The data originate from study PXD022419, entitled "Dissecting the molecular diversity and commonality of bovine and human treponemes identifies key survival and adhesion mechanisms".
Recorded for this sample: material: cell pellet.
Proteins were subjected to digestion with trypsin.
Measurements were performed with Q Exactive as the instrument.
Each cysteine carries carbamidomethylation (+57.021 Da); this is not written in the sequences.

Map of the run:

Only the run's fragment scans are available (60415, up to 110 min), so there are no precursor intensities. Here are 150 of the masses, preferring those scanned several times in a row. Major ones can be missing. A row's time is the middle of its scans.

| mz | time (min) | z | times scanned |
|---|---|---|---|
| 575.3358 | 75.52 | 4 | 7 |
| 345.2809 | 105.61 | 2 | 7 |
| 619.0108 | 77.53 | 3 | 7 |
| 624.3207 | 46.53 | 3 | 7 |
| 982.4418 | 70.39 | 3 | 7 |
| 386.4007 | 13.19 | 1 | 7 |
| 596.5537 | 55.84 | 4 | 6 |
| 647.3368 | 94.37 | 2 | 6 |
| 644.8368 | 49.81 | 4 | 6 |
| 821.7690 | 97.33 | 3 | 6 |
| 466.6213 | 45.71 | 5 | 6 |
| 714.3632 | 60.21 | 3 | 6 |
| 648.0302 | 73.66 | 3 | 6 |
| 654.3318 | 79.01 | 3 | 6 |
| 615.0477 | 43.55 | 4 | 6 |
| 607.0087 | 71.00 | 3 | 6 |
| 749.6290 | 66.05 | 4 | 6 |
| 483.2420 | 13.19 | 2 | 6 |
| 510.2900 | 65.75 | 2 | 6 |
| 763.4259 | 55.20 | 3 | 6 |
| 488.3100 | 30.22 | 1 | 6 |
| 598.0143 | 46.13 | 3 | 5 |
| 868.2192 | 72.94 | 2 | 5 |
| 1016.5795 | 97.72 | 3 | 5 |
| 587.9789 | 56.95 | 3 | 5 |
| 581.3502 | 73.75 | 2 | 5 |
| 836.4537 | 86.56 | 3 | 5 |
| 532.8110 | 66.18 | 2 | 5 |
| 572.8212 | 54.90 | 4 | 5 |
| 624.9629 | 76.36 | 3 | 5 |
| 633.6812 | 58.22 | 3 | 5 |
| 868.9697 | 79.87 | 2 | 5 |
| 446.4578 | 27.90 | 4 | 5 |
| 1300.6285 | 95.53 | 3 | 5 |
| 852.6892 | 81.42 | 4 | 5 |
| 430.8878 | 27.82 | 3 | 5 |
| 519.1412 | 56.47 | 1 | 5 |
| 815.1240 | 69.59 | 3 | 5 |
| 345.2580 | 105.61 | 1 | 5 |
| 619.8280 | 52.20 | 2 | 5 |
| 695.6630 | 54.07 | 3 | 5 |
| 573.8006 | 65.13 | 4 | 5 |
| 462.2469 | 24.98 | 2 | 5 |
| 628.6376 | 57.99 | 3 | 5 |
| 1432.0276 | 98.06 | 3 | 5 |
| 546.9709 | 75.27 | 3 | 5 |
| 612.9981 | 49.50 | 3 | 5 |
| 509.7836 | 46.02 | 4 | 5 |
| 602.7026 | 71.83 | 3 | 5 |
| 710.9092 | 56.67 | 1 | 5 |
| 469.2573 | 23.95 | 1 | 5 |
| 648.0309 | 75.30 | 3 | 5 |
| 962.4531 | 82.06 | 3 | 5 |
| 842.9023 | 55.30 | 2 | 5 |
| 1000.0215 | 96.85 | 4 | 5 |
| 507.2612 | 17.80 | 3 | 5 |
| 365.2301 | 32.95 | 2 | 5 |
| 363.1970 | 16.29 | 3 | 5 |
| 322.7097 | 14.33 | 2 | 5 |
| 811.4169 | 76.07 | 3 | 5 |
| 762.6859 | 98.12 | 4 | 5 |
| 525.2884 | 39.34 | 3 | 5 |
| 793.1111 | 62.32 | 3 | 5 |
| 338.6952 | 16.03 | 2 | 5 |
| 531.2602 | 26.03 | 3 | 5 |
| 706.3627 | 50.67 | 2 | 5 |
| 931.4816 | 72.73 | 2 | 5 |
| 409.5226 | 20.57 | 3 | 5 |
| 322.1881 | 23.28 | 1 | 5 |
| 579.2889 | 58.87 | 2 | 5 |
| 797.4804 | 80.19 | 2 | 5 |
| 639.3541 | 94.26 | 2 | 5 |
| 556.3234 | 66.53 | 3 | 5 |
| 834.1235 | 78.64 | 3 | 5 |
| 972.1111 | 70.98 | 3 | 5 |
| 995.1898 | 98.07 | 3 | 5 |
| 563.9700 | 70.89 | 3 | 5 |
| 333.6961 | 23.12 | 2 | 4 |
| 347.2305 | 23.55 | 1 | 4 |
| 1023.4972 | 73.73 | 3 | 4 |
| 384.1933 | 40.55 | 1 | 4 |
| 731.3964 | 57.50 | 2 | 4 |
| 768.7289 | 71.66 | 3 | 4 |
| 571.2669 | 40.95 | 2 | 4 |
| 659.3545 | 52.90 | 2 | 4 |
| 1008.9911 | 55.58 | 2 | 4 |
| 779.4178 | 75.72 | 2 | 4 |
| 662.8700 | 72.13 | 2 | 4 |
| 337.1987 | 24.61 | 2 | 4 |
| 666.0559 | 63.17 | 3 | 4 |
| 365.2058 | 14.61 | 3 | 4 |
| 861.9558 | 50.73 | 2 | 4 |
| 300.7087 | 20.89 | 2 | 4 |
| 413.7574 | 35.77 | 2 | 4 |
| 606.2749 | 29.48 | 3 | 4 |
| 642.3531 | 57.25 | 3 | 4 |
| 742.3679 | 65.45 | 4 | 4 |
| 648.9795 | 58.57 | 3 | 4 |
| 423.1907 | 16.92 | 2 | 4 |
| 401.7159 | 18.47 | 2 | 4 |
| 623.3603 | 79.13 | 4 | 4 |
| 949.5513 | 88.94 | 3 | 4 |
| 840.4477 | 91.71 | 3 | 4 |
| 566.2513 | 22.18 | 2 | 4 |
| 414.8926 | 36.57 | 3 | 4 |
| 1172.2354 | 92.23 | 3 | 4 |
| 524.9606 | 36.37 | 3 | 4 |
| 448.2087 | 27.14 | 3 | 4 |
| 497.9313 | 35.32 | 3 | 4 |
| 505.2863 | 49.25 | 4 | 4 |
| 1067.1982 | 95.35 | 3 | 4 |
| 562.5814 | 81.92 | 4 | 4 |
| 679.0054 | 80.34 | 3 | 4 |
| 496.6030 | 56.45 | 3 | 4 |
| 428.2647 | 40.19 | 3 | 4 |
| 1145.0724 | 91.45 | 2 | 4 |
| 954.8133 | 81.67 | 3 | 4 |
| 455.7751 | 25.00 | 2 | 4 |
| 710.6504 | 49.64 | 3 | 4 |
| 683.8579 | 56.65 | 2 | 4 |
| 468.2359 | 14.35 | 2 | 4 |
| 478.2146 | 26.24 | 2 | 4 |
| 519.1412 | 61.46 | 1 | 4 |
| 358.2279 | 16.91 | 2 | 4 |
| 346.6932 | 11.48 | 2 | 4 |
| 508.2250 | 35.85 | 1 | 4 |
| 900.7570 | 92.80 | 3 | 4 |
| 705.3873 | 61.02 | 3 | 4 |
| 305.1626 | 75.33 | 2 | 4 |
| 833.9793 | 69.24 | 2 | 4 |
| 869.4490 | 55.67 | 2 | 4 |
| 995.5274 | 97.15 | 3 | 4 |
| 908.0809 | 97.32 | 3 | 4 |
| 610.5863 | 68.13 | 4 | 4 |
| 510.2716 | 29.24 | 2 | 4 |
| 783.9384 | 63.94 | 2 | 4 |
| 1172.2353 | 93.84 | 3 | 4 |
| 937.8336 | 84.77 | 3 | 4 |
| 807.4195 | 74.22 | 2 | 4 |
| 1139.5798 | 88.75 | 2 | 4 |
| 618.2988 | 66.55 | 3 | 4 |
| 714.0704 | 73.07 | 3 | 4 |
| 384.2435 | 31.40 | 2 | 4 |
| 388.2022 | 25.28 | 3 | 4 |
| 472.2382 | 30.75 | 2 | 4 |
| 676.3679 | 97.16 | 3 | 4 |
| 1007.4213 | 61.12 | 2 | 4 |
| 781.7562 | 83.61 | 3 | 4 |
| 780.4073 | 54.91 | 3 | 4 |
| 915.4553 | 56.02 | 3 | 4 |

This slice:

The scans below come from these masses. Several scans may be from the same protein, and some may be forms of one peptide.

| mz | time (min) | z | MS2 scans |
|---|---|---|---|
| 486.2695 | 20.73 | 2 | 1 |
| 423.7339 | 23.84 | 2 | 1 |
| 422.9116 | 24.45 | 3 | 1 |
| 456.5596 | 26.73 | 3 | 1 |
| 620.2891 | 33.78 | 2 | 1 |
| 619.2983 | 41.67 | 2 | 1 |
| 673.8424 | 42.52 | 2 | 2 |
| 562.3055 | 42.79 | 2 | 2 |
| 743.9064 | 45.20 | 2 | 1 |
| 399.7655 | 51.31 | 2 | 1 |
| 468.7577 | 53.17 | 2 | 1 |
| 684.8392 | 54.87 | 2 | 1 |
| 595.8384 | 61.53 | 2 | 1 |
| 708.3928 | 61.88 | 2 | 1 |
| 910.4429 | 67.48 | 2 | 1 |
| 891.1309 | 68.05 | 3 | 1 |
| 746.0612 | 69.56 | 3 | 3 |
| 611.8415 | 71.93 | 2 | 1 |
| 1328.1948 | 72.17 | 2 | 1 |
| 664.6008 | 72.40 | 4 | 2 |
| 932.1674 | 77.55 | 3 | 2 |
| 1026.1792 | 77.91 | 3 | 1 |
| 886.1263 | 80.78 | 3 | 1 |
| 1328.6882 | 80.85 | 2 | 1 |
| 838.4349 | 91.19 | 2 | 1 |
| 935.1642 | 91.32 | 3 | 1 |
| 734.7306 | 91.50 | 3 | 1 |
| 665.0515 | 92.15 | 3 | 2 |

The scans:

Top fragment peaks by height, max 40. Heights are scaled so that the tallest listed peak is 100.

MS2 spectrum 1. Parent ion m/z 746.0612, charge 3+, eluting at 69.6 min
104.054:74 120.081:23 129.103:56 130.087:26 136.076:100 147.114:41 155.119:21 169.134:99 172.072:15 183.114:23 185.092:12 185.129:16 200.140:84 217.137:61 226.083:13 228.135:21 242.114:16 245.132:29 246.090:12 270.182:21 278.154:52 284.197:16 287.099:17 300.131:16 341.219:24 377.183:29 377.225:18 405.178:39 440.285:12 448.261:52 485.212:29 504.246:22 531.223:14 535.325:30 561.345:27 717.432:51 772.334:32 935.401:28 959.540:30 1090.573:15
Candidate peptides:
1. NIISAIESEFNQQNIPYKK, weak, 60%
2. anything else, weak, 40%
Fragment ions:
y1 147.114
y4 535.325
b2 228.135
b3 341.219
y1-H2O 129.103
y1-NH3 130.087
a2 200.140
internal NQQN 485.212
Imm-F 120.081
Imm-Y 136.076
Likely also present: LMNGDPSGYVLMNQGVIAVMK/3 at m/z 746.38, with b2 245.132, y2 278.154, y3 377.225, y4 448.261, b5 531.223, y5 561.345, y7 717.432, b8 772.334, y9 959.540, y10 1090.573

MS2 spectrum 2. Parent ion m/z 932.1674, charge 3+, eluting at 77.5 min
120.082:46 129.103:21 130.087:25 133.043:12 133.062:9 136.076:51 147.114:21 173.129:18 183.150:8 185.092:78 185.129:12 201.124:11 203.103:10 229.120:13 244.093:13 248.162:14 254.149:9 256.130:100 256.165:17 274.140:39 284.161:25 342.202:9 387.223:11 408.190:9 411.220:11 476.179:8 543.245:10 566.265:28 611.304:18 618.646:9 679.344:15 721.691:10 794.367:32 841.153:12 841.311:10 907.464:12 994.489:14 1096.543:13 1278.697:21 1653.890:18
Candidate peptides:
1. TTAIIDAGEGLVIFDPSKELLAEYTK, strong, 90%
Fragment ions:
y1 147.114
y2 248.162
y3 411.220
y5 611.304
y11 1278.697
y14 1653.890
b2 203.103
b3 274.140
b4 387.223
y1-H2O 129.103
y1-NH3 130.087
b2-H2O 185.092
b3-H2O 256.130
internal AI 185.129
internal ID-CO 201.124
internal ID 229.120
internal DAG 244.093
internal IID 342.202
Imm-F 120.082
Imm-Y 136.076
Likely also present: LTSIEWGAFYDCSGLTSIDLSACTK/3 at m/z 932.44, with y3 408.190, y5 566.265, y6 679.344, y7 794.367, y9 994.489

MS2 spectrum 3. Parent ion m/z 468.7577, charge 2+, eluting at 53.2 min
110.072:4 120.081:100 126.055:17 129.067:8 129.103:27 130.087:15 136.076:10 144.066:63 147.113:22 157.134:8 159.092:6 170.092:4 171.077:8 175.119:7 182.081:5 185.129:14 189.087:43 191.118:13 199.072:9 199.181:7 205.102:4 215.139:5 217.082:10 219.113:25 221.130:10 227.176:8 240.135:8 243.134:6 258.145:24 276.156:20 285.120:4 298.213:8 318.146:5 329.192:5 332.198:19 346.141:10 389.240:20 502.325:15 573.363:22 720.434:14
Candidate peptides:
1. DTFALLEK, very strong, 99%
Fragment ions:
y1 147.113
y2 276.156
y3 389.240
y4 502.325
y5 573.363
y6 720.434
b2 217.082
y1-H2O 129.103
y1-NH3 130.087
y2-H2O 258.145
b2-H2O 199.072
b3-H2O 346.141
a2 189.087
internal AL-CO 157.134
internal AL 185.129
internal FA-CO 191.118
internal LL-CO 199.181
internal LE-CO 215.139
internal FA 219.113
internal LL 227.176
internal LE 243.134
internal ALL 298.213
internal FAL 332.198
Imm-F 120.081

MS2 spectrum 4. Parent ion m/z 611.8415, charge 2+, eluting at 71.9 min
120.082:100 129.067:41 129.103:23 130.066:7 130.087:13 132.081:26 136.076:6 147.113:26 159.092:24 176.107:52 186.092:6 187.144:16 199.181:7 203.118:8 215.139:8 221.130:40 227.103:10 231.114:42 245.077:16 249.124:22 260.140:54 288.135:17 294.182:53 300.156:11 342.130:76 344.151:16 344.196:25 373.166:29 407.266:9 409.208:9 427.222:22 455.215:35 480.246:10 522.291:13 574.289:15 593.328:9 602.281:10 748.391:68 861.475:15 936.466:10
Candidate peptides:
1. FTILPEDLFK, very strong, 99%
Fragment ions:
y1 147.113
y2 294.182
y3 407.266
y4 522.291
y6 748.391
y7 861.475
b2 249.124
y1-H2O 129.103
y1-NH3 130.087
b2-H2O 231.114
b3-H2O 344.196
a2 221.130
internal TI-CO 187.144
internal TI 215.139
internal PE 227.103
internal ED 245.077
internal PED 342.130
internal LPED 455.215
internal PEDLF 602.281
Imm-F 120.082
Likely also present: TWEDVLADFK/2 at m/z 612.30, with b2 288.135, y3 409.208, y4 480.246, y5 593.328, y8 936.466

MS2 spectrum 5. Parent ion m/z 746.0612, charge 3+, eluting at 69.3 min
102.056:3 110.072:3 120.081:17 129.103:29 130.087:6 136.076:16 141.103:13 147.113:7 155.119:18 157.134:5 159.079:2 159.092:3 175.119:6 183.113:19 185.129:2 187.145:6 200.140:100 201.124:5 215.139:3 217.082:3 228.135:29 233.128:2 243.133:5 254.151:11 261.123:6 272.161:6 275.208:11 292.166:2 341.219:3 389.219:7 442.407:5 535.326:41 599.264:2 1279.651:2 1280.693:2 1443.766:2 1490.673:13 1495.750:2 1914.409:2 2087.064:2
Candidate peptides:
1. NIISAIESEFNQQNIPYKK, strong, 90%
Fragment ions:
y1 147.113
y2 275.208
y4 535.326
y12 1495.750
b2 228.135
b3 341.219
y1-H2O 129.103
y1-NH3 130.087
a2 200.140
internal AI-CO 157.134
internal SA 159.079
internal IS-H2O 183.113
internal AI 185.129
internal IS 201.124
internal IE-CO 215.139
internal ES 217.082
internal PY-CO 233.128
internal IE 243.133
internal ISA-H2O 254.151
internal PY 261.123
internal ISA 272.161
internal YK 292.166
internal PYK 389.219
Imm-E 102.056
Imm-F 120.081
Imm-Y 136.076

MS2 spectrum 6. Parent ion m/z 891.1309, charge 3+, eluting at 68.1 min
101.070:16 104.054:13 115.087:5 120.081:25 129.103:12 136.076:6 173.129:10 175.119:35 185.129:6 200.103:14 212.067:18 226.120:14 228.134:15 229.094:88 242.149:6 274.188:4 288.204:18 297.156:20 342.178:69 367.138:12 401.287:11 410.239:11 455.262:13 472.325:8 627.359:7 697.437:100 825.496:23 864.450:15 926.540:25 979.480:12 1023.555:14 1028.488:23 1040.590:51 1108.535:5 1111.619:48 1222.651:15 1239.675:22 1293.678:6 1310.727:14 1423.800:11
Candidate peptides:
1. NNILQQSTM(ox)AMLAQANTQPQAILR, strong, 85%
2. NNILQQSTMAM(ox)LAQANTQPQAILR, very weak, 15%
Localization is not certain.
Fragment ions under the best match:
y1 175.119
y2 288.204
y3 401.287
y4 472.325
y6 697.437
y7 825.496
y8 926.540
y9 1040.590
y10 1111.619
y11 1239.675
y12 1310.727
y13 1423.800
b2 229.094
b3 342.178
b4 455.262
y9-NH3 1023.555
y11-NH3 1222.651
y12-NH3 1293.678
b2-NH3 212.067
b9-H2O 1028.488
internal LA 185.129
internal AQ 200.103
internal QP 226.120
internal NI 228.134
internal LQ 242.149
internal PQA 297.156
internal PQAI 410.239
Imm-Q 101.070
Imm-M 104.054

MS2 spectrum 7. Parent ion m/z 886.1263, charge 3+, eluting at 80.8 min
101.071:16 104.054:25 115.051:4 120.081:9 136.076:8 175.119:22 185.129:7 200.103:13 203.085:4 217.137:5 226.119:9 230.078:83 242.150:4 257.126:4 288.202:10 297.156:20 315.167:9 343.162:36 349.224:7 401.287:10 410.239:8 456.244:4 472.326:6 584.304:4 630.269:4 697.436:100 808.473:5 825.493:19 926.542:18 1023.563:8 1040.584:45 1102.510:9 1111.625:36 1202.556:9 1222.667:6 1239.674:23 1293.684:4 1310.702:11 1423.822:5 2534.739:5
Relative to scan 6, the neutral mass is about 15.01 Da lighter. Recurring here: that scan's y6, y7, y8, y9, y10, y11, y12 and y13.
Candidate peptides:
1. NN(deam)ILQQSTMAMLAQANTQPQAILR, weak, 55%
2. N(deam)NILQQSTMAMLAQANTQPQAILR, weak, 45%
Localization is not certain.
Fragment ions under the best match:
y1 175.119
y2 288.202
y3 401.287
y4 472.326
y6 697.436
y6²⁺ 349.224
y7 825.493
y8 926.542
y9 1040.584
y10 1111.625
y11 1239.674
y12 1310.702
y13 1423.822
b2 230.078
b3 343.162
b4 456.244
b5 584.304
b10 1102.510
y7-NH3 808.473
y9-NH3 1023.563
y11-NH3 1222.667
y12-NH3 1293.684
a3 315.167
internal LA 185.129
internal AQ 200.103
internal MA 203.085
internal QP 226.119
internal LQ 242.150
internal QQ 257.126
internal PQA 297.156
internal PQAI 410.239
Imm-Q 101.071
Imm-M 104.054

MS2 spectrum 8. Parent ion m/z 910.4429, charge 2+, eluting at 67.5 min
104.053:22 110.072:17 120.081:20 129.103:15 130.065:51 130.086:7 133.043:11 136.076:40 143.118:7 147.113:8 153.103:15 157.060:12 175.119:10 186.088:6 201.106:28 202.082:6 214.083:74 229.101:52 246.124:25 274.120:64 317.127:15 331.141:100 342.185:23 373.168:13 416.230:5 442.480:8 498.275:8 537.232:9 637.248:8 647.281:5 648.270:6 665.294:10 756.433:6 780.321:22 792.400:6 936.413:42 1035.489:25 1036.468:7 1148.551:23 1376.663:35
Candidate peptides:
1. SWGIPMIVGVDQCTEK, very strong, 99%
Fragment ions:
y1 147.113
y4 537.232
y5 665.294
y6 780.321
y8 936.413
y9 1035.489
y10 1148.551
y12 1376.663
b2 274.120
b3 331.141
y1-H2O 129.103
y1-NH3 130.086
y5-H2O 647.281
y5-NH3 648.270
a2 246.124
internal PM-CO 201.106
internal PM 229.101
internal IPM 342.185
internal PMIVG 498.275
Imm-M 104.053
Imm-C(cam) 133.043

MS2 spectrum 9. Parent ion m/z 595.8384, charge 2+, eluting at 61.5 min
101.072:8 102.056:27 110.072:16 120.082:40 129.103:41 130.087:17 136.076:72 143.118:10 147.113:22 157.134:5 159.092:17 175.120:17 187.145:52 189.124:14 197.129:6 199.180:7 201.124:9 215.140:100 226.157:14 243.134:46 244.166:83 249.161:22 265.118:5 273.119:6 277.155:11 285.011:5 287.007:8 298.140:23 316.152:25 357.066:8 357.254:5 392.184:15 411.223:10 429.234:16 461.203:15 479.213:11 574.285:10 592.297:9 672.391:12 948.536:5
Candidate peptides:
1. LEYIDSLIPK, very strong, 99%
Fragment ions:
y1 147.113
y2 244.166
y3 357.254
y6 672.391
y8 948.536
b2 243.134
y1-H2O 129.103
y1-NH3 130.087
y2-H2O 226.157
a2 215.140
internal SL 201.124
internal YI-CO 249.161
internal YI 277.155
internal IDS-H2O 298.140
internal IDS 316.152
internal YID 392.184
internal IDSL 429.234
internal YIDS 479.213
Imm-E 102.056
Imm-Y 136.076

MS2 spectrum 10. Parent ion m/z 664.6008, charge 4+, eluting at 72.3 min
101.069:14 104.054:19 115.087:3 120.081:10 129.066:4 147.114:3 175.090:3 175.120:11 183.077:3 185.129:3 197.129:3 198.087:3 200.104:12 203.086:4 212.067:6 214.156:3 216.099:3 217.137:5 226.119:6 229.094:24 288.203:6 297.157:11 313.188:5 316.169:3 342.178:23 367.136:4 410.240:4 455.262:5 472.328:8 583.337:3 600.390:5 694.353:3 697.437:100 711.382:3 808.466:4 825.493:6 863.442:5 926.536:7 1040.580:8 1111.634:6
Against scan 6, this peptide measures about 16.00 Da lighter. The peaks in common include scan 6's y1, y2, y4, y6, y7, y8, y9 and y10.
Candidate peptides:
1. NNILQQSTMAMLAQANTQPQAILR, very strong, 99%
Fragment ions:
y1 175.120
y2 288.203
y4 472.328
y5 600.390
y6 697.437
y7 825.493
y8 926.536
y9 1040.580
y10 1111.634
b2 229.094
b3 342.178
b4 455.262
b6 711.382
y7-NH3 808.466
b2-NH3 212.067
b6-NH3 694.353
internal MA-CO 175.090
internal LA 185.129
internal QS-H2O 198.087
internal AQ 200.104
internal MA 203.086
internal QS 216.099
internal QP 226.119
internal PQA 297.157
internal LAQ 313.188
internal AML 316.169
internal PQAI 410.240
Imm-M 104.054

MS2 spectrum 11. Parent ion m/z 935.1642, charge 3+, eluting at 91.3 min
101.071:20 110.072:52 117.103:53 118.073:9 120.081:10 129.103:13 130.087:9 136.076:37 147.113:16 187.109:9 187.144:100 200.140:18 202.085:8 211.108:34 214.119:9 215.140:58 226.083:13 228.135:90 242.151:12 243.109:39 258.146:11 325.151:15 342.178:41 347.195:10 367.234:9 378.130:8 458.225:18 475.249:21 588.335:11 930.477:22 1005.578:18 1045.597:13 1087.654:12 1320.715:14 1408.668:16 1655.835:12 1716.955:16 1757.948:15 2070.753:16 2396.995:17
Candidate peptides:
1. VQNLADYFHPSVLYLIENVIQAEK, strong, 90%
Fragment ions:
y1 147.113
y3 347.195
y4 475.249
y5 588.335
y8 930.477
b2 228.135
b3 342.178
y1-H2O 129.103
y1-NH3 130.087
y2-H2O 258.146
y4-NH3 458.225
b2-NH3 211.108
b3-NH3 325.151
a2 200.140
internal SV 187.109
internal NV 214.119
internal IQ 242.151
internal QN 243.109
Imm-Q 101.071
Imm-H 110.072
Imm-F 120.081
Imm-Y 136.076

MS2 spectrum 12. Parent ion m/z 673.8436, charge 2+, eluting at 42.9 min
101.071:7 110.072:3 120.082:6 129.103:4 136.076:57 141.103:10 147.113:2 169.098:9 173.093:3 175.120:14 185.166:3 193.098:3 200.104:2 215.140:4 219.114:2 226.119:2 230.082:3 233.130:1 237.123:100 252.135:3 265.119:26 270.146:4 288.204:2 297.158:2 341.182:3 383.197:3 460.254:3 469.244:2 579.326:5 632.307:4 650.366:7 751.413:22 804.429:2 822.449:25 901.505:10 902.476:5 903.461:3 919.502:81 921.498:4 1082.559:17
Candidate peptides:
1. TYYPATAQYIR, very strong, 99%
Fragment ions:
y1 175.120
y2 288.204
y4 579.326
y5 650.366
y6 751.413
y7 822.449
y8 919.502
y8²⁺ 460.254
y9 1082.559
b2 265.119
y8-NH3 902.476
a2 237.123
internal PA-CO 141.103
internal PA 169.098
internal AT 173.093
internal AQ 200.104
internal PAT-H2O 252.135
internal PAT 270.146
internal PATA 341.182
internal PATAQ 469.244
internal PATAQY 632.307
Imm-Q 101.071
Imm-Y 136.076

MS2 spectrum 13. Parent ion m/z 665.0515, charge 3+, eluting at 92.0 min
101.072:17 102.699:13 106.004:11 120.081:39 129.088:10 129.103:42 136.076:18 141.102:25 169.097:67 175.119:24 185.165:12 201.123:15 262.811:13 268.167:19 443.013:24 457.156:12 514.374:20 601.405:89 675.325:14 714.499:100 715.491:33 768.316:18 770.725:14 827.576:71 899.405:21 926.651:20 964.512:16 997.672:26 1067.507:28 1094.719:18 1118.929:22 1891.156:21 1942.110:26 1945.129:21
Candidate peptides:
1. KNPEDDSLPAVIISILLR, strong, 90%
Fragment ions:
y1 175.119
y4 514.374
y5 601.405
y6 714.499
y7 827.576
y8 926.651
y9 997.672
y10 1094.719
b8 899.405
b10 1067.507
b7-H2O 768.316
internal PA-CO 141.102
internal PA 169.097
internal SL 201.123
internal PAV 268.167
internal PEDD 457.156

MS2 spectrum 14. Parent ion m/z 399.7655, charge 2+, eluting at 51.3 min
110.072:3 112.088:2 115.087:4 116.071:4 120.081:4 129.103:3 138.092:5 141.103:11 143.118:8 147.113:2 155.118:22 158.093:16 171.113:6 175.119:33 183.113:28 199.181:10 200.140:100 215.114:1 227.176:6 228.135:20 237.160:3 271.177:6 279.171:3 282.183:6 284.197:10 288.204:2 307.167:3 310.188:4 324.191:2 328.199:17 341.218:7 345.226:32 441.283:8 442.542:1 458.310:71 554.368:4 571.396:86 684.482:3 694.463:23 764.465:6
Candidate peptides:
1. NLLLGLR, very strong, 98%
Fragment ions:
y1 175.119
y2 288.204
y3 345.226
y4 458.310
y5 571.396
y6 684.482
b2 228.135
b3 341.218
y1-NH3 158.093
y2-NH3 271.177
y3-NH3 328.199
y4-NH3 441.283
y5-NH3 554.368
b3-NH3 324.191
a2 200.140
internal LG-CO 143.118
internal LG 171.113
internal LL-CO 199.181
internal LL 227.176
internal LLG 284.197
Imm-R-NH3 112.088

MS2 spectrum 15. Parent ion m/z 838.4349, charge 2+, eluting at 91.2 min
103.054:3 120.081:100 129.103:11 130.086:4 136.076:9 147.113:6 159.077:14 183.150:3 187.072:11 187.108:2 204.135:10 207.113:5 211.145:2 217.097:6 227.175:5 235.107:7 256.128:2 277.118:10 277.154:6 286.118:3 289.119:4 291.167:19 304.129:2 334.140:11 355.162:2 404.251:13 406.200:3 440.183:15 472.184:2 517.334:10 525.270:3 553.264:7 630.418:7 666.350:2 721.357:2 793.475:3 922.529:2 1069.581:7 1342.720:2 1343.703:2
Candidate peptides:
1. DAFSSVFEYLILSGK, very strong, 99%
Fragment ions:
y1 147.113
y2 204.135
y3 291.167
y4 404.251
y5 517.334
y6 630.418
y7 793.475
y8 922.529
y9 1069.581
y12 1342.720
b2 187.072
b3 334.140
y1-H2O 129.103
y1-NH3 130.086
y2-NH3 187.108
a2 159.077
internal FS-CO 207.113
internal FS-H2O 217.097
internal LI 227.175
internal FS 235.107
internal FE 277.118
internal YL 277.154
internal EYL 406.200
internal FEY 440.183
internal FEYL 553.264
Imm-F 120.081
Imm-Y 136.076

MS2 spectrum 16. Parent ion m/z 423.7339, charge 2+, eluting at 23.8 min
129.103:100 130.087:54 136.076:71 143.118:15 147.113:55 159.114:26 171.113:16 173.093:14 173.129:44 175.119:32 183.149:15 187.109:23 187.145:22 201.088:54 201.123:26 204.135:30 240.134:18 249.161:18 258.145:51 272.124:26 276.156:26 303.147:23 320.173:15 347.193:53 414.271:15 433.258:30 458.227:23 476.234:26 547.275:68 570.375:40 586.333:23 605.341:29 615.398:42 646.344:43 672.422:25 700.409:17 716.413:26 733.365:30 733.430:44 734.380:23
Candidate peptides:
1. ISVAEAEK, very strong, 99%
Fragment ions:
y1 147.113
y2 276.156
y3 347.193
y4 476.234
y5 547.275
y6 646.344
y7 733.365
b2 201.123
y1-H2O 129.103
y1-NH3 130.087
y2-H2O 258.145
y4-H2O 458.227
a2 173.129
internal AEA 272.124

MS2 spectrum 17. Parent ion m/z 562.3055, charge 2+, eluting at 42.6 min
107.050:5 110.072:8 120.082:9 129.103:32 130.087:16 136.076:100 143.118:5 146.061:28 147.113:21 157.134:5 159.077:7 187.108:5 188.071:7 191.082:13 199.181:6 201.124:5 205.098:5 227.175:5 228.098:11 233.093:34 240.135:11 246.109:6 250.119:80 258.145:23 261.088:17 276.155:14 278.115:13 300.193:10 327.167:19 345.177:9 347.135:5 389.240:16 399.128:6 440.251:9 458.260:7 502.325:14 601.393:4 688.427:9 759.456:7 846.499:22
Candidate peptides:
1. NYSASVLLEK, very strong, 99%
Fragment ions:
y1 147.113
y2 276.155
y3 389.240
y4 502.325
y5 601.393
y6 688.427
y7 759.456
y8 846.499
b2 278.115
y1-H2O 129.103
y1-NH3 130.087
y2-H2O 258.145
b2-NH3 261.088
b3-H2O 347.135
a2 250.119
internal SA 159.077
internal SV 187.108
internal LL-CO 199.181
internal LL 227.175
internal SAS-H2O 228.098
internal SAS 246.109
internal SVL 300.193
internal SASV 345.177
Imm-Y 136.076

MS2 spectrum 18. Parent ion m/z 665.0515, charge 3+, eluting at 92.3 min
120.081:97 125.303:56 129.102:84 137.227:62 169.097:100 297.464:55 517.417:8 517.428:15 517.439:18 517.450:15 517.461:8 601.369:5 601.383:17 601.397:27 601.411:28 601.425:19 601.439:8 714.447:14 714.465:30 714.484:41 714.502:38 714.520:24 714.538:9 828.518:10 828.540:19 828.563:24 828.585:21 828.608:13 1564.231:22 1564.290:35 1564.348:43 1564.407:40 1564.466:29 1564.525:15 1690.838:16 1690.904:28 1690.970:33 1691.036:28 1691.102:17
Candidate peptides:
1. KNPEDDSLPAVIISILLR, weak, 60%
2. anything else, weak, 40%
Fragment ions:
y5 601.397
y6 714.484

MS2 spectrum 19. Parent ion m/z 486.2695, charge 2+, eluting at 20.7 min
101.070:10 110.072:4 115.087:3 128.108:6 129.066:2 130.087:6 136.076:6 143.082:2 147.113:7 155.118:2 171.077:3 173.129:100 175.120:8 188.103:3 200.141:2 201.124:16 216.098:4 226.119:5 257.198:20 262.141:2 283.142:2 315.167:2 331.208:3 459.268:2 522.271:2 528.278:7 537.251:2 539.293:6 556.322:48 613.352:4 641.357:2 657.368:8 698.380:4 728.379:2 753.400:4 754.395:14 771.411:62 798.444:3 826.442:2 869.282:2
Candidate peptides:
1. TVNTPQGVR, very strong, 99%
Fragment ions:
y1 175.120
y3 331.208
y4 459.268
y5 556.322
y6 657.368
y7 771.411
b2 201.124
b3 315.167
y5-NH3 539.293
y7-H2O 753.400
a2 173.129
internal NT-CO 188.103
internal NT 216.098
internal PQ 226.119
internal PQG 283.142
Imm-Q 101.070

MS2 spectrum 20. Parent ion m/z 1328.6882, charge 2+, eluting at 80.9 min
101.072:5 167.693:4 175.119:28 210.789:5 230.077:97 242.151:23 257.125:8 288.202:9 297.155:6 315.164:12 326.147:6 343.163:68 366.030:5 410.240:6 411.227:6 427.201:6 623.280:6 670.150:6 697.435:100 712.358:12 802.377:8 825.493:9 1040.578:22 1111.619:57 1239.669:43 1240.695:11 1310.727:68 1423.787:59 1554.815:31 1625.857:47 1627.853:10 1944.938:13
Compared with scan 10, this peptide measures about 0.99 Da heavier. Recurring here: that scan's y1, y2, y6, y7, y9 and y10. Shifted by that mass: that scan's b2 to 230.077, b3 to 343.163, b6 to 712.358.
Candidate peptides:
1. N(deam)NILQQSTMAMLAQANTQPQAILR, weak, 60%
2. NN(deam)ILQQSTMAMLAQANTQPQAILR, weak, 40%
Localization is not certain.
Fragment ions under the best match:
y1 175.119
y2 288.202
y6 697.435
y7 825.493
y9 1040.578
y10 1111.619
y11 1239.669
y12 1310.727
y13 1423.787
y14 1554.815
y15 1625.857
b2 230.077
b3 343.163
b6 712.358
a3 315.164
internal LQ 242.151
internal QQ 257.125
internal PQA 297.155
internal PQAI 410.240
Imm-Q 101.072

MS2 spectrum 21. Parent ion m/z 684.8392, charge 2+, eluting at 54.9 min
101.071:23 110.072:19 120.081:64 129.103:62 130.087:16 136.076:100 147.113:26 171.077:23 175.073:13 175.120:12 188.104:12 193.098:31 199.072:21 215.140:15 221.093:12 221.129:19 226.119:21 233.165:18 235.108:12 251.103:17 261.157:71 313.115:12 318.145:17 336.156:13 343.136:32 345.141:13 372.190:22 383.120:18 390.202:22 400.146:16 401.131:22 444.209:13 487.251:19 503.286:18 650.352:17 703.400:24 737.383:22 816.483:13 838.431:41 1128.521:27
Candidate peptides:
1. QSDSITSFLENK, very strong, 99%
Fragment ions:
y1 147.113
y2 261.157
y3 390.202
y4 503.286
y5 650.352
y6 737.383
y7 838.431
y1-H2O 129.103
y1-NH3 130.087
y3-H2O 372.190
b2-NH3 199.072
b3-H2O 313.115
b4-H2O 400.146
b4-NH3 401.131
a1 101.071
a2 188.104
internal IT 215.140
internal SF 235.108
internal TSF-H2O 318.145
internal TSF 336.156
Imm-F 120.081

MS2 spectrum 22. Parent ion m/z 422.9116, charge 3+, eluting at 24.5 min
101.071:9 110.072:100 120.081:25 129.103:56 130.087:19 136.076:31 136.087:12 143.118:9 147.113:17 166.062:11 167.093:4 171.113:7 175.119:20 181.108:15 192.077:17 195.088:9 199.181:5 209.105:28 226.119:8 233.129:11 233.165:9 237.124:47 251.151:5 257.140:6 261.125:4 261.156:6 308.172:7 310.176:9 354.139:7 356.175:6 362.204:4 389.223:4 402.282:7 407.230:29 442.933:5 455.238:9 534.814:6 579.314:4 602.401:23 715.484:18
Candidate peptides:
1. TPSEHLSIVKR, very strong, 99%
Fragment ions:
y1 175.119
y3 402.282
y5 602.401
y6 715.484
y9²⁺ 534.814
a2 171.113
internal SEH 354.139
Imm-H 110.072

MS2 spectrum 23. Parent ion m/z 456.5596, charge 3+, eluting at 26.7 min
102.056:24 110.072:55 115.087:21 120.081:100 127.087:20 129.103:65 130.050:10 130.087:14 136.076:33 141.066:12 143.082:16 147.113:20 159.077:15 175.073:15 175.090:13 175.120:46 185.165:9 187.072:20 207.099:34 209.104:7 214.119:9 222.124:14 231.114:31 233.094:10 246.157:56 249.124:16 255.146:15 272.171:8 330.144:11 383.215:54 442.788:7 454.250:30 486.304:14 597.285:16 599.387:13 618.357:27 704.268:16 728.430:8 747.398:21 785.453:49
Candidate peptides:
1. EFAAAMEGANTKK, strong, 90%
Fragment ions:
y1 147.113
y6 618.357
y7 747.398
y1-H2O 129.103
y1-NH3 130.087
y5-H2O²⁺ 272.171
b3-H2O 330.144
a1 102.056
a2 249.124
internal AAA 214.119
Imm-F 120.081
Likely also present: KGEITIPR/2 at m/z 457.28, with y1 175.120, y4 486.304, y5 599.387, y6 728.430, y7 785.453

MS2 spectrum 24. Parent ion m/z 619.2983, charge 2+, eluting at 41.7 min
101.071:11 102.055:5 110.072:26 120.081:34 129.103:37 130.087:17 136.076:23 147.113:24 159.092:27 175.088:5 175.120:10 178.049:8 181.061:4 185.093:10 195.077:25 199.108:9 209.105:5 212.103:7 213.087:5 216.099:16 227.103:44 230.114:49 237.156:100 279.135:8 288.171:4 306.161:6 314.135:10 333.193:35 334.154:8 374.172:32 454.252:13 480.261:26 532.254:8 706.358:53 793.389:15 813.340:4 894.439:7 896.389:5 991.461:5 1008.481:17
Candidate peptides:
1. TQNTSPEFWK, very strong, 99%
Fragment ions:
y1 147.113
y2 333.193
y3 480.261
y5 706.358
y6 793.389
y7 894.439
y8 1008.481
b2 230.114
y1-H2O 129.103
y1-NH3 130.087
y8-NH3 991.461
b2-H2O 212.103
b2-NH3 213.087
internal SP 185.093
internal PE-CO 199.108
internal NT 216.099
internal PE 227.103
internal FW-CO 306.161
internal SPE 314.135
internal FW 334.154
internal PEF 374.172
Imm-Q 101.071
Imm-E 102.055
Imm-F 120.081
Imm-W 159.092

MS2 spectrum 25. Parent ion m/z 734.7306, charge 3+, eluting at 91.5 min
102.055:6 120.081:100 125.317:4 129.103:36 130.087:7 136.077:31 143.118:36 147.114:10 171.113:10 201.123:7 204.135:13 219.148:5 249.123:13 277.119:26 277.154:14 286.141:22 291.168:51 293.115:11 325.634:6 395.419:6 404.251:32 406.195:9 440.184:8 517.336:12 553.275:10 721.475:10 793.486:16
Against scan 15, the neutral mass is about 526.31 Da heavier. Recurring here: scan 15's y1, y2, y3, y4, y5 and y7.
Candidate peptides:
1. AVDIKDAFSSVFEYLILSGK, strong, 90%
Fragment ions:
y1 147.114
y2 204.135
y3 291.168
y4 404.251
y5 517.336
y7 793.486
b2 171.113
b3 286.141
y1-H2O 129.103
y1-NH3 130.087
a2 143.118
internal LS 201.123
internal FE-CO 249.123
internal FE 277.119
internal YL 277.154
internal EY 293.115
internal FEY 440.184
Imm-E 102.055
Imm-F 120.081
Imm-Y 136.077

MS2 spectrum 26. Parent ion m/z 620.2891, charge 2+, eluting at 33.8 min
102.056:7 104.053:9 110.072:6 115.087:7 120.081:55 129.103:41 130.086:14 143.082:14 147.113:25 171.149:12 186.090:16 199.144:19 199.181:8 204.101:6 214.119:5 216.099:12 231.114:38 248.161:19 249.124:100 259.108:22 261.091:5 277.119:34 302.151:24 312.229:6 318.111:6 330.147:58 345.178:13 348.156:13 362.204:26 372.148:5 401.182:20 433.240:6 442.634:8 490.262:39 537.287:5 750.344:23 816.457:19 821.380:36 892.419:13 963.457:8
Candidate peptides:
1. EFAAAMEGANTK, very strong, 99%
Fragment ions:
y1 147.113
y2 248.161
y3 362.204
y4 433.240
y5 490.262
y7 750.344
y8 821.380
y9 892.419
y10 963.457
b2 277.119
b3 348.156
y1-H2O 129.103
y1-NH3 130.086
y3-NH3 345.178
b2-H2O 259.108
b3-H2O 330.147
b4-H2O 401.182
a1 102.056
a2 249.124
internal AA-CO 115.087
internal AA 143.082
internal AAA 214.119
internal NT 216.099
internal ME 261.091
internal MEG 318.111
internal EGAN 372.148
Imm-M 104.053
Imm-F 120.081

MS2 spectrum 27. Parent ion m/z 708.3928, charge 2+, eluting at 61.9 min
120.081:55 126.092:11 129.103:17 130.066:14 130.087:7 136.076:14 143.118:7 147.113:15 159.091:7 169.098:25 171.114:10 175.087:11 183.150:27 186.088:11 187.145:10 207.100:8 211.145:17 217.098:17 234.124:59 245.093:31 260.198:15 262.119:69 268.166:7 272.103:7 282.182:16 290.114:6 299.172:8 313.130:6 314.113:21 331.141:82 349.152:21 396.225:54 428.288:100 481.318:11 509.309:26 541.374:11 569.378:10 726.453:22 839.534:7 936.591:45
Candidate peptides:
1. NFSMPIGQIPAIK, very strong, 99%
Fragment ions:
y1 147.113
y2 260.198
y4 428.288
y5 541.374
y7 726.453
y8 839.534
y9 936.591
b2 262.119
b3 349.152
y1-H2O 129.103
y1-NH3 130.087
b2-NH3 245.093
b3-H2O 331.141
a2 234.124
internal IG-CO 143.118
internal PA 169.098
internal IG 171.114
internal PI-CO 183.150
internal GQ 186.088
internal PI 211.145
internal PIG 268.166
internal IPA 282.182
internal IGQ 299.172
internal PIGQ 396.225
internal PIGQI 509.309
Imm-F 120.081

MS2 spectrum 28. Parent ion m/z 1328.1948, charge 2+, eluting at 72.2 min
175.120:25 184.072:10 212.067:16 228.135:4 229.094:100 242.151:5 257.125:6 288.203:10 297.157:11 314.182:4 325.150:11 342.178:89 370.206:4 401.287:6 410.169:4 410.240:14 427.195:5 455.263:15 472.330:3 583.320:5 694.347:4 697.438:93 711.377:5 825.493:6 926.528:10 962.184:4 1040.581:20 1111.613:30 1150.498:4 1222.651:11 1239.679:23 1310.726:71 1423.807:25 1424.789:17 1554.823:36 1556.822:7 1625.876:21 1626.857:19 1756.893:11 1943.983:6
Same neutral mass as scan 10, in a different charge state and at about the same time. The peaks in common include scan 10's y1, y2, y4, y6, y7, y8, y9 and y10.
Candidate peptides:
1. NNILQQSTMAMLAQANTQPQAILR, very strong, 99%
Fragment ions:
y1 175.120
y2 288.203
y3 401.287
y4 472.330
y6 697.438
y7 825.493
y8 926.528
y9 1040.581
y10 1111.613
y11 1239.679
y12 1310.726
y13 1423.807
y14 1554.823
y15 1625.876
y16 1756.893
b2 229.094
b3 342.178
b4 455.263
b5 583.320
b6 711.377
y11-NH3 1222.651
b2-NH3 212.067
b3-NH3 325.150
b6-NH3 694.347
a3 314.182
internal NI 228.135
internal LQ 242.151
internal QQ 257.125
internal PQA 297.157
internal LQQ 370.206
internal PQAI 410.240

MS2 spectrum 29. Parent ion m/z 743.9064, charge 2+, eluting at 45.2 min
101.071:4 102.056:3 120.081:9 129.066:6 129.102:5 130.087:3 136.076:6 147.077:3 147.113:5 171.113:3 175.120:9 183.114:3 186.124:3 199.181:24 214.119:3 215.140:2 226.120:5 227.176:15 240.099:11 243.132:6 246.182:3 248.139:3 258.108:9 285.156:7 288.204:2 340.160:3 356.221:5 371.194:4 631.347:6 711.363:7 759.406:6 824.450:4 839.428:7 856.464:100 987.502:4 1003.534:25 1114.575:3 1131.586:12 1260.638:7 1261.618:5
Candidate peptides:
1. LLEQFPQNQTIR, very strong, 99%
Fragment ions:
y1 175.120
y2 288.204
y6 759.406
y8 1003.534
y9 1131.586
y10 1260.638
b2 227.176
b3 356.221
b5 631.347
b7 856.464
y9-NH3 1114.575
b7-NH3 839.428
a2 199.181
internal TI 215.140
internal PQ 226.120
internal EQ-H2O 240.099
internal EQ 258.108
internal PQN 340.160
internal LEQ 371.194
Imm-Q 101.071
Imm-E 102.056
Imm-F 120.081

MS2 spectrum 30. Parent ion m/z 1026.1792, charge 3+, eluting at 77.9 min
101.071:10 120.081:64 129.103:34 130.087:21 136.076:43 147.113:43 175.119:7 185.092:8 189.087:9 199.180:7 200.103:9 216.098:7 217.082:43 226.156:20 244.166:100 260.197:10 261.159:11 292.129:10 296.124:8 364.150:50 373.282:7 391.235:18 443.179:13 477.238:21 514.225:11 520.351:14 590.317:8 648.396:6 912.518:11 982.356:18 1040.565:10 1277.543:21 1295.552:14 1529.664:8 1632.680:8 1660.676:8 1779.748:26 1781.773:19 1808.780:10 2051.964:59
Candidate peptides:
1. SEFLILDNGNIPSEESQYQTYQFLLK, strong, 90%
Fragment ions:
y1 147.113
y2 260.197
y3 373.282
y4 520.351
y7 912.518
y8 1040.565
b2 217.082
b3 364.150
b4 477.238
b5 590.317
y1-H2O 129.103
y1-NH3 130.087
a2 189.087
internal PS 185.092
internal SQ 216.098
internal FL 261.159
internal QY 292.129
internal PSEE 443.179
Imm-Q 101.071
Imm-F 120.081
Imm-Y 136.076

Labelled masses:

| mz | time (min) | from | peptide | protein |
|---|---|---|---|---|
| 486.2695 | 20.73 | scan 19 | TVNTPQGVR | ptsP |
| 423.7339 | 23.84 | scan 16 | ISVAEAEK | ptsP |
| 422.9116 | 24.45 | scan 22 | TPSEHLSIVKR | Tetratricopeptide repeat protein (A0A0B7GWV2) |
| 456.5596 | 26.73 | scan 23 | EFAAAMEGANTKK | Tetratricopeptide repeat protein (A0A0B7GWV2) |
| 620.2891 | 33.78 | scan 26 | EFAAAMEGANTK | Tetratricopeptide repeat protein (A0A0B7GWV2) |
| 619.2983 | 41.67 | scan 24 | TQNTSPEFWK | Tetratricopeptide repeat protein (A0A0B7GWV2) |
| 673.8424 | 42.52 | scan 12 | TYYPATAQYIR | Tetratricopeptide repeat protein (A0A0B7GWV2) |
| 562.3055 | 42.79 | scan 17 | NYSASVLLEK | Tetratricopeptide repeat protein (A0A0B7GWV2) |
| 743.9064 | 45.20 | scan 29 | LLEQFPQNQTIR | Tetratricopeptide repeat protein (A0A0B7GWV2) |
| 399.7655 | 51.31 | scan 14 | NLLLGLR | ptsP |
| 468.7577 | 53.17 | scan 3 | DTFALLEK | ptsP |
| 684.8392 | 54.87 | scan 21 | QSDSITSFLENK | Tetratricopeptide repeat protein (A0A0B7GWV2) |
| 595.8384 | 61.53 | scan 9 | LEYIDSLIPK | Tetratricopeptide repeat protein (A0A0B7GWV2) |
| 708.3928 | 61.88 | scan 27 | NFSMPIGQIPAIK | ptsP |
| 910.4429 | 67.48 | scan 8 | SWGIPMIVGVDQCTEK | ptsP |
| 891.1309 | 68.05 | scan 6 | NNILQQSTM(ox)AMLAQANTQPQAILR (site uncertain) | flaB |
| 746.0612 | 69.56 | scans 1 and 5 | NIISAIESEFNQQNIPYKK | ptsP |
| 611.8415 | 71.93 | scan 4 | FTILPEDLFK | Tetratricopeptide repeat protein (A0A0B7GWV2) |
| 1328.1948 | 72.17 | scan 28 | NNILQQSTMAMLAQANTQPQAILR | flaB |
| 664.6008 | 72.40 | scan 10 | NNILQQSTMAMLAQANTQPQAILR | flaB |
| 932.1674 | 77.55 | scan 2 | TTAIIDAGEGLVIFDPSKELLAEYTK | ptsP |
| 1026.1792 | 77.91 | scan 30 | SEFLILDNGNIPSEESQYQTYQFLLK | ptsP |
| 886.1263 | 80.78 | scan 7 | NN(deam)ILQQSTMAMLAQANTQPQAILR (site uncertain) | flaB |
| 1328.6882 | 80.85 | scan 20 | N(deam)NILQQSTMAMLAQANTQPQAILR (site uncertain) | flaB |
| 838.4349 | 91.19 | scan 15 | DAFSSVFEYLILSGK | ptsP |
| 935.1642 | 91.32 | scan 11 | VQNLADYFHPSVLYLIENVIQAEK | ptsP |
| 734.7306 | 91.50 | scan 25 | AVDIKDAFSSVFEYLILSGK | ptsP |
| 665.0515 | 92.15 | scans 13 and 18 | KNPEDDSLPAVIISILLR | Tetratricopeptide repeat protein (A0A0B7GWV2) |

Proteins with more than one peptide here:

- Scans 2, 3, 5, 8, 11, 14, 15, 16, 19, 25, 27 and 30: 12 peptides of Phosphoenolpyruvate-protein phosphotransferase (ptsP, A0A0B7H0V0, Treponema phagedenis). These scans cover residues 56-63, 131-150, 203-218, 223-248, 305-330, 360-366, 412-430, 478-501, 533-545, 551-558 and 565-573 of its 587 residues. Scan 1 may belong here too.
- Scans 4, 9, 12, 13, 17, 21, 22, 23, 24, 26 and 29: 11 peptides of Tetratricopeptide repeat protein (FUT82_12925, A0A0B7GWV2, Treponema phagedenis). These scans cover residues 35-44, 63-73, 93-110, 146-155, 304-314, 325-336, 353-362, 399-410, 459-471 and 541-550 of its 555 residues. Scan 18 may belong here too.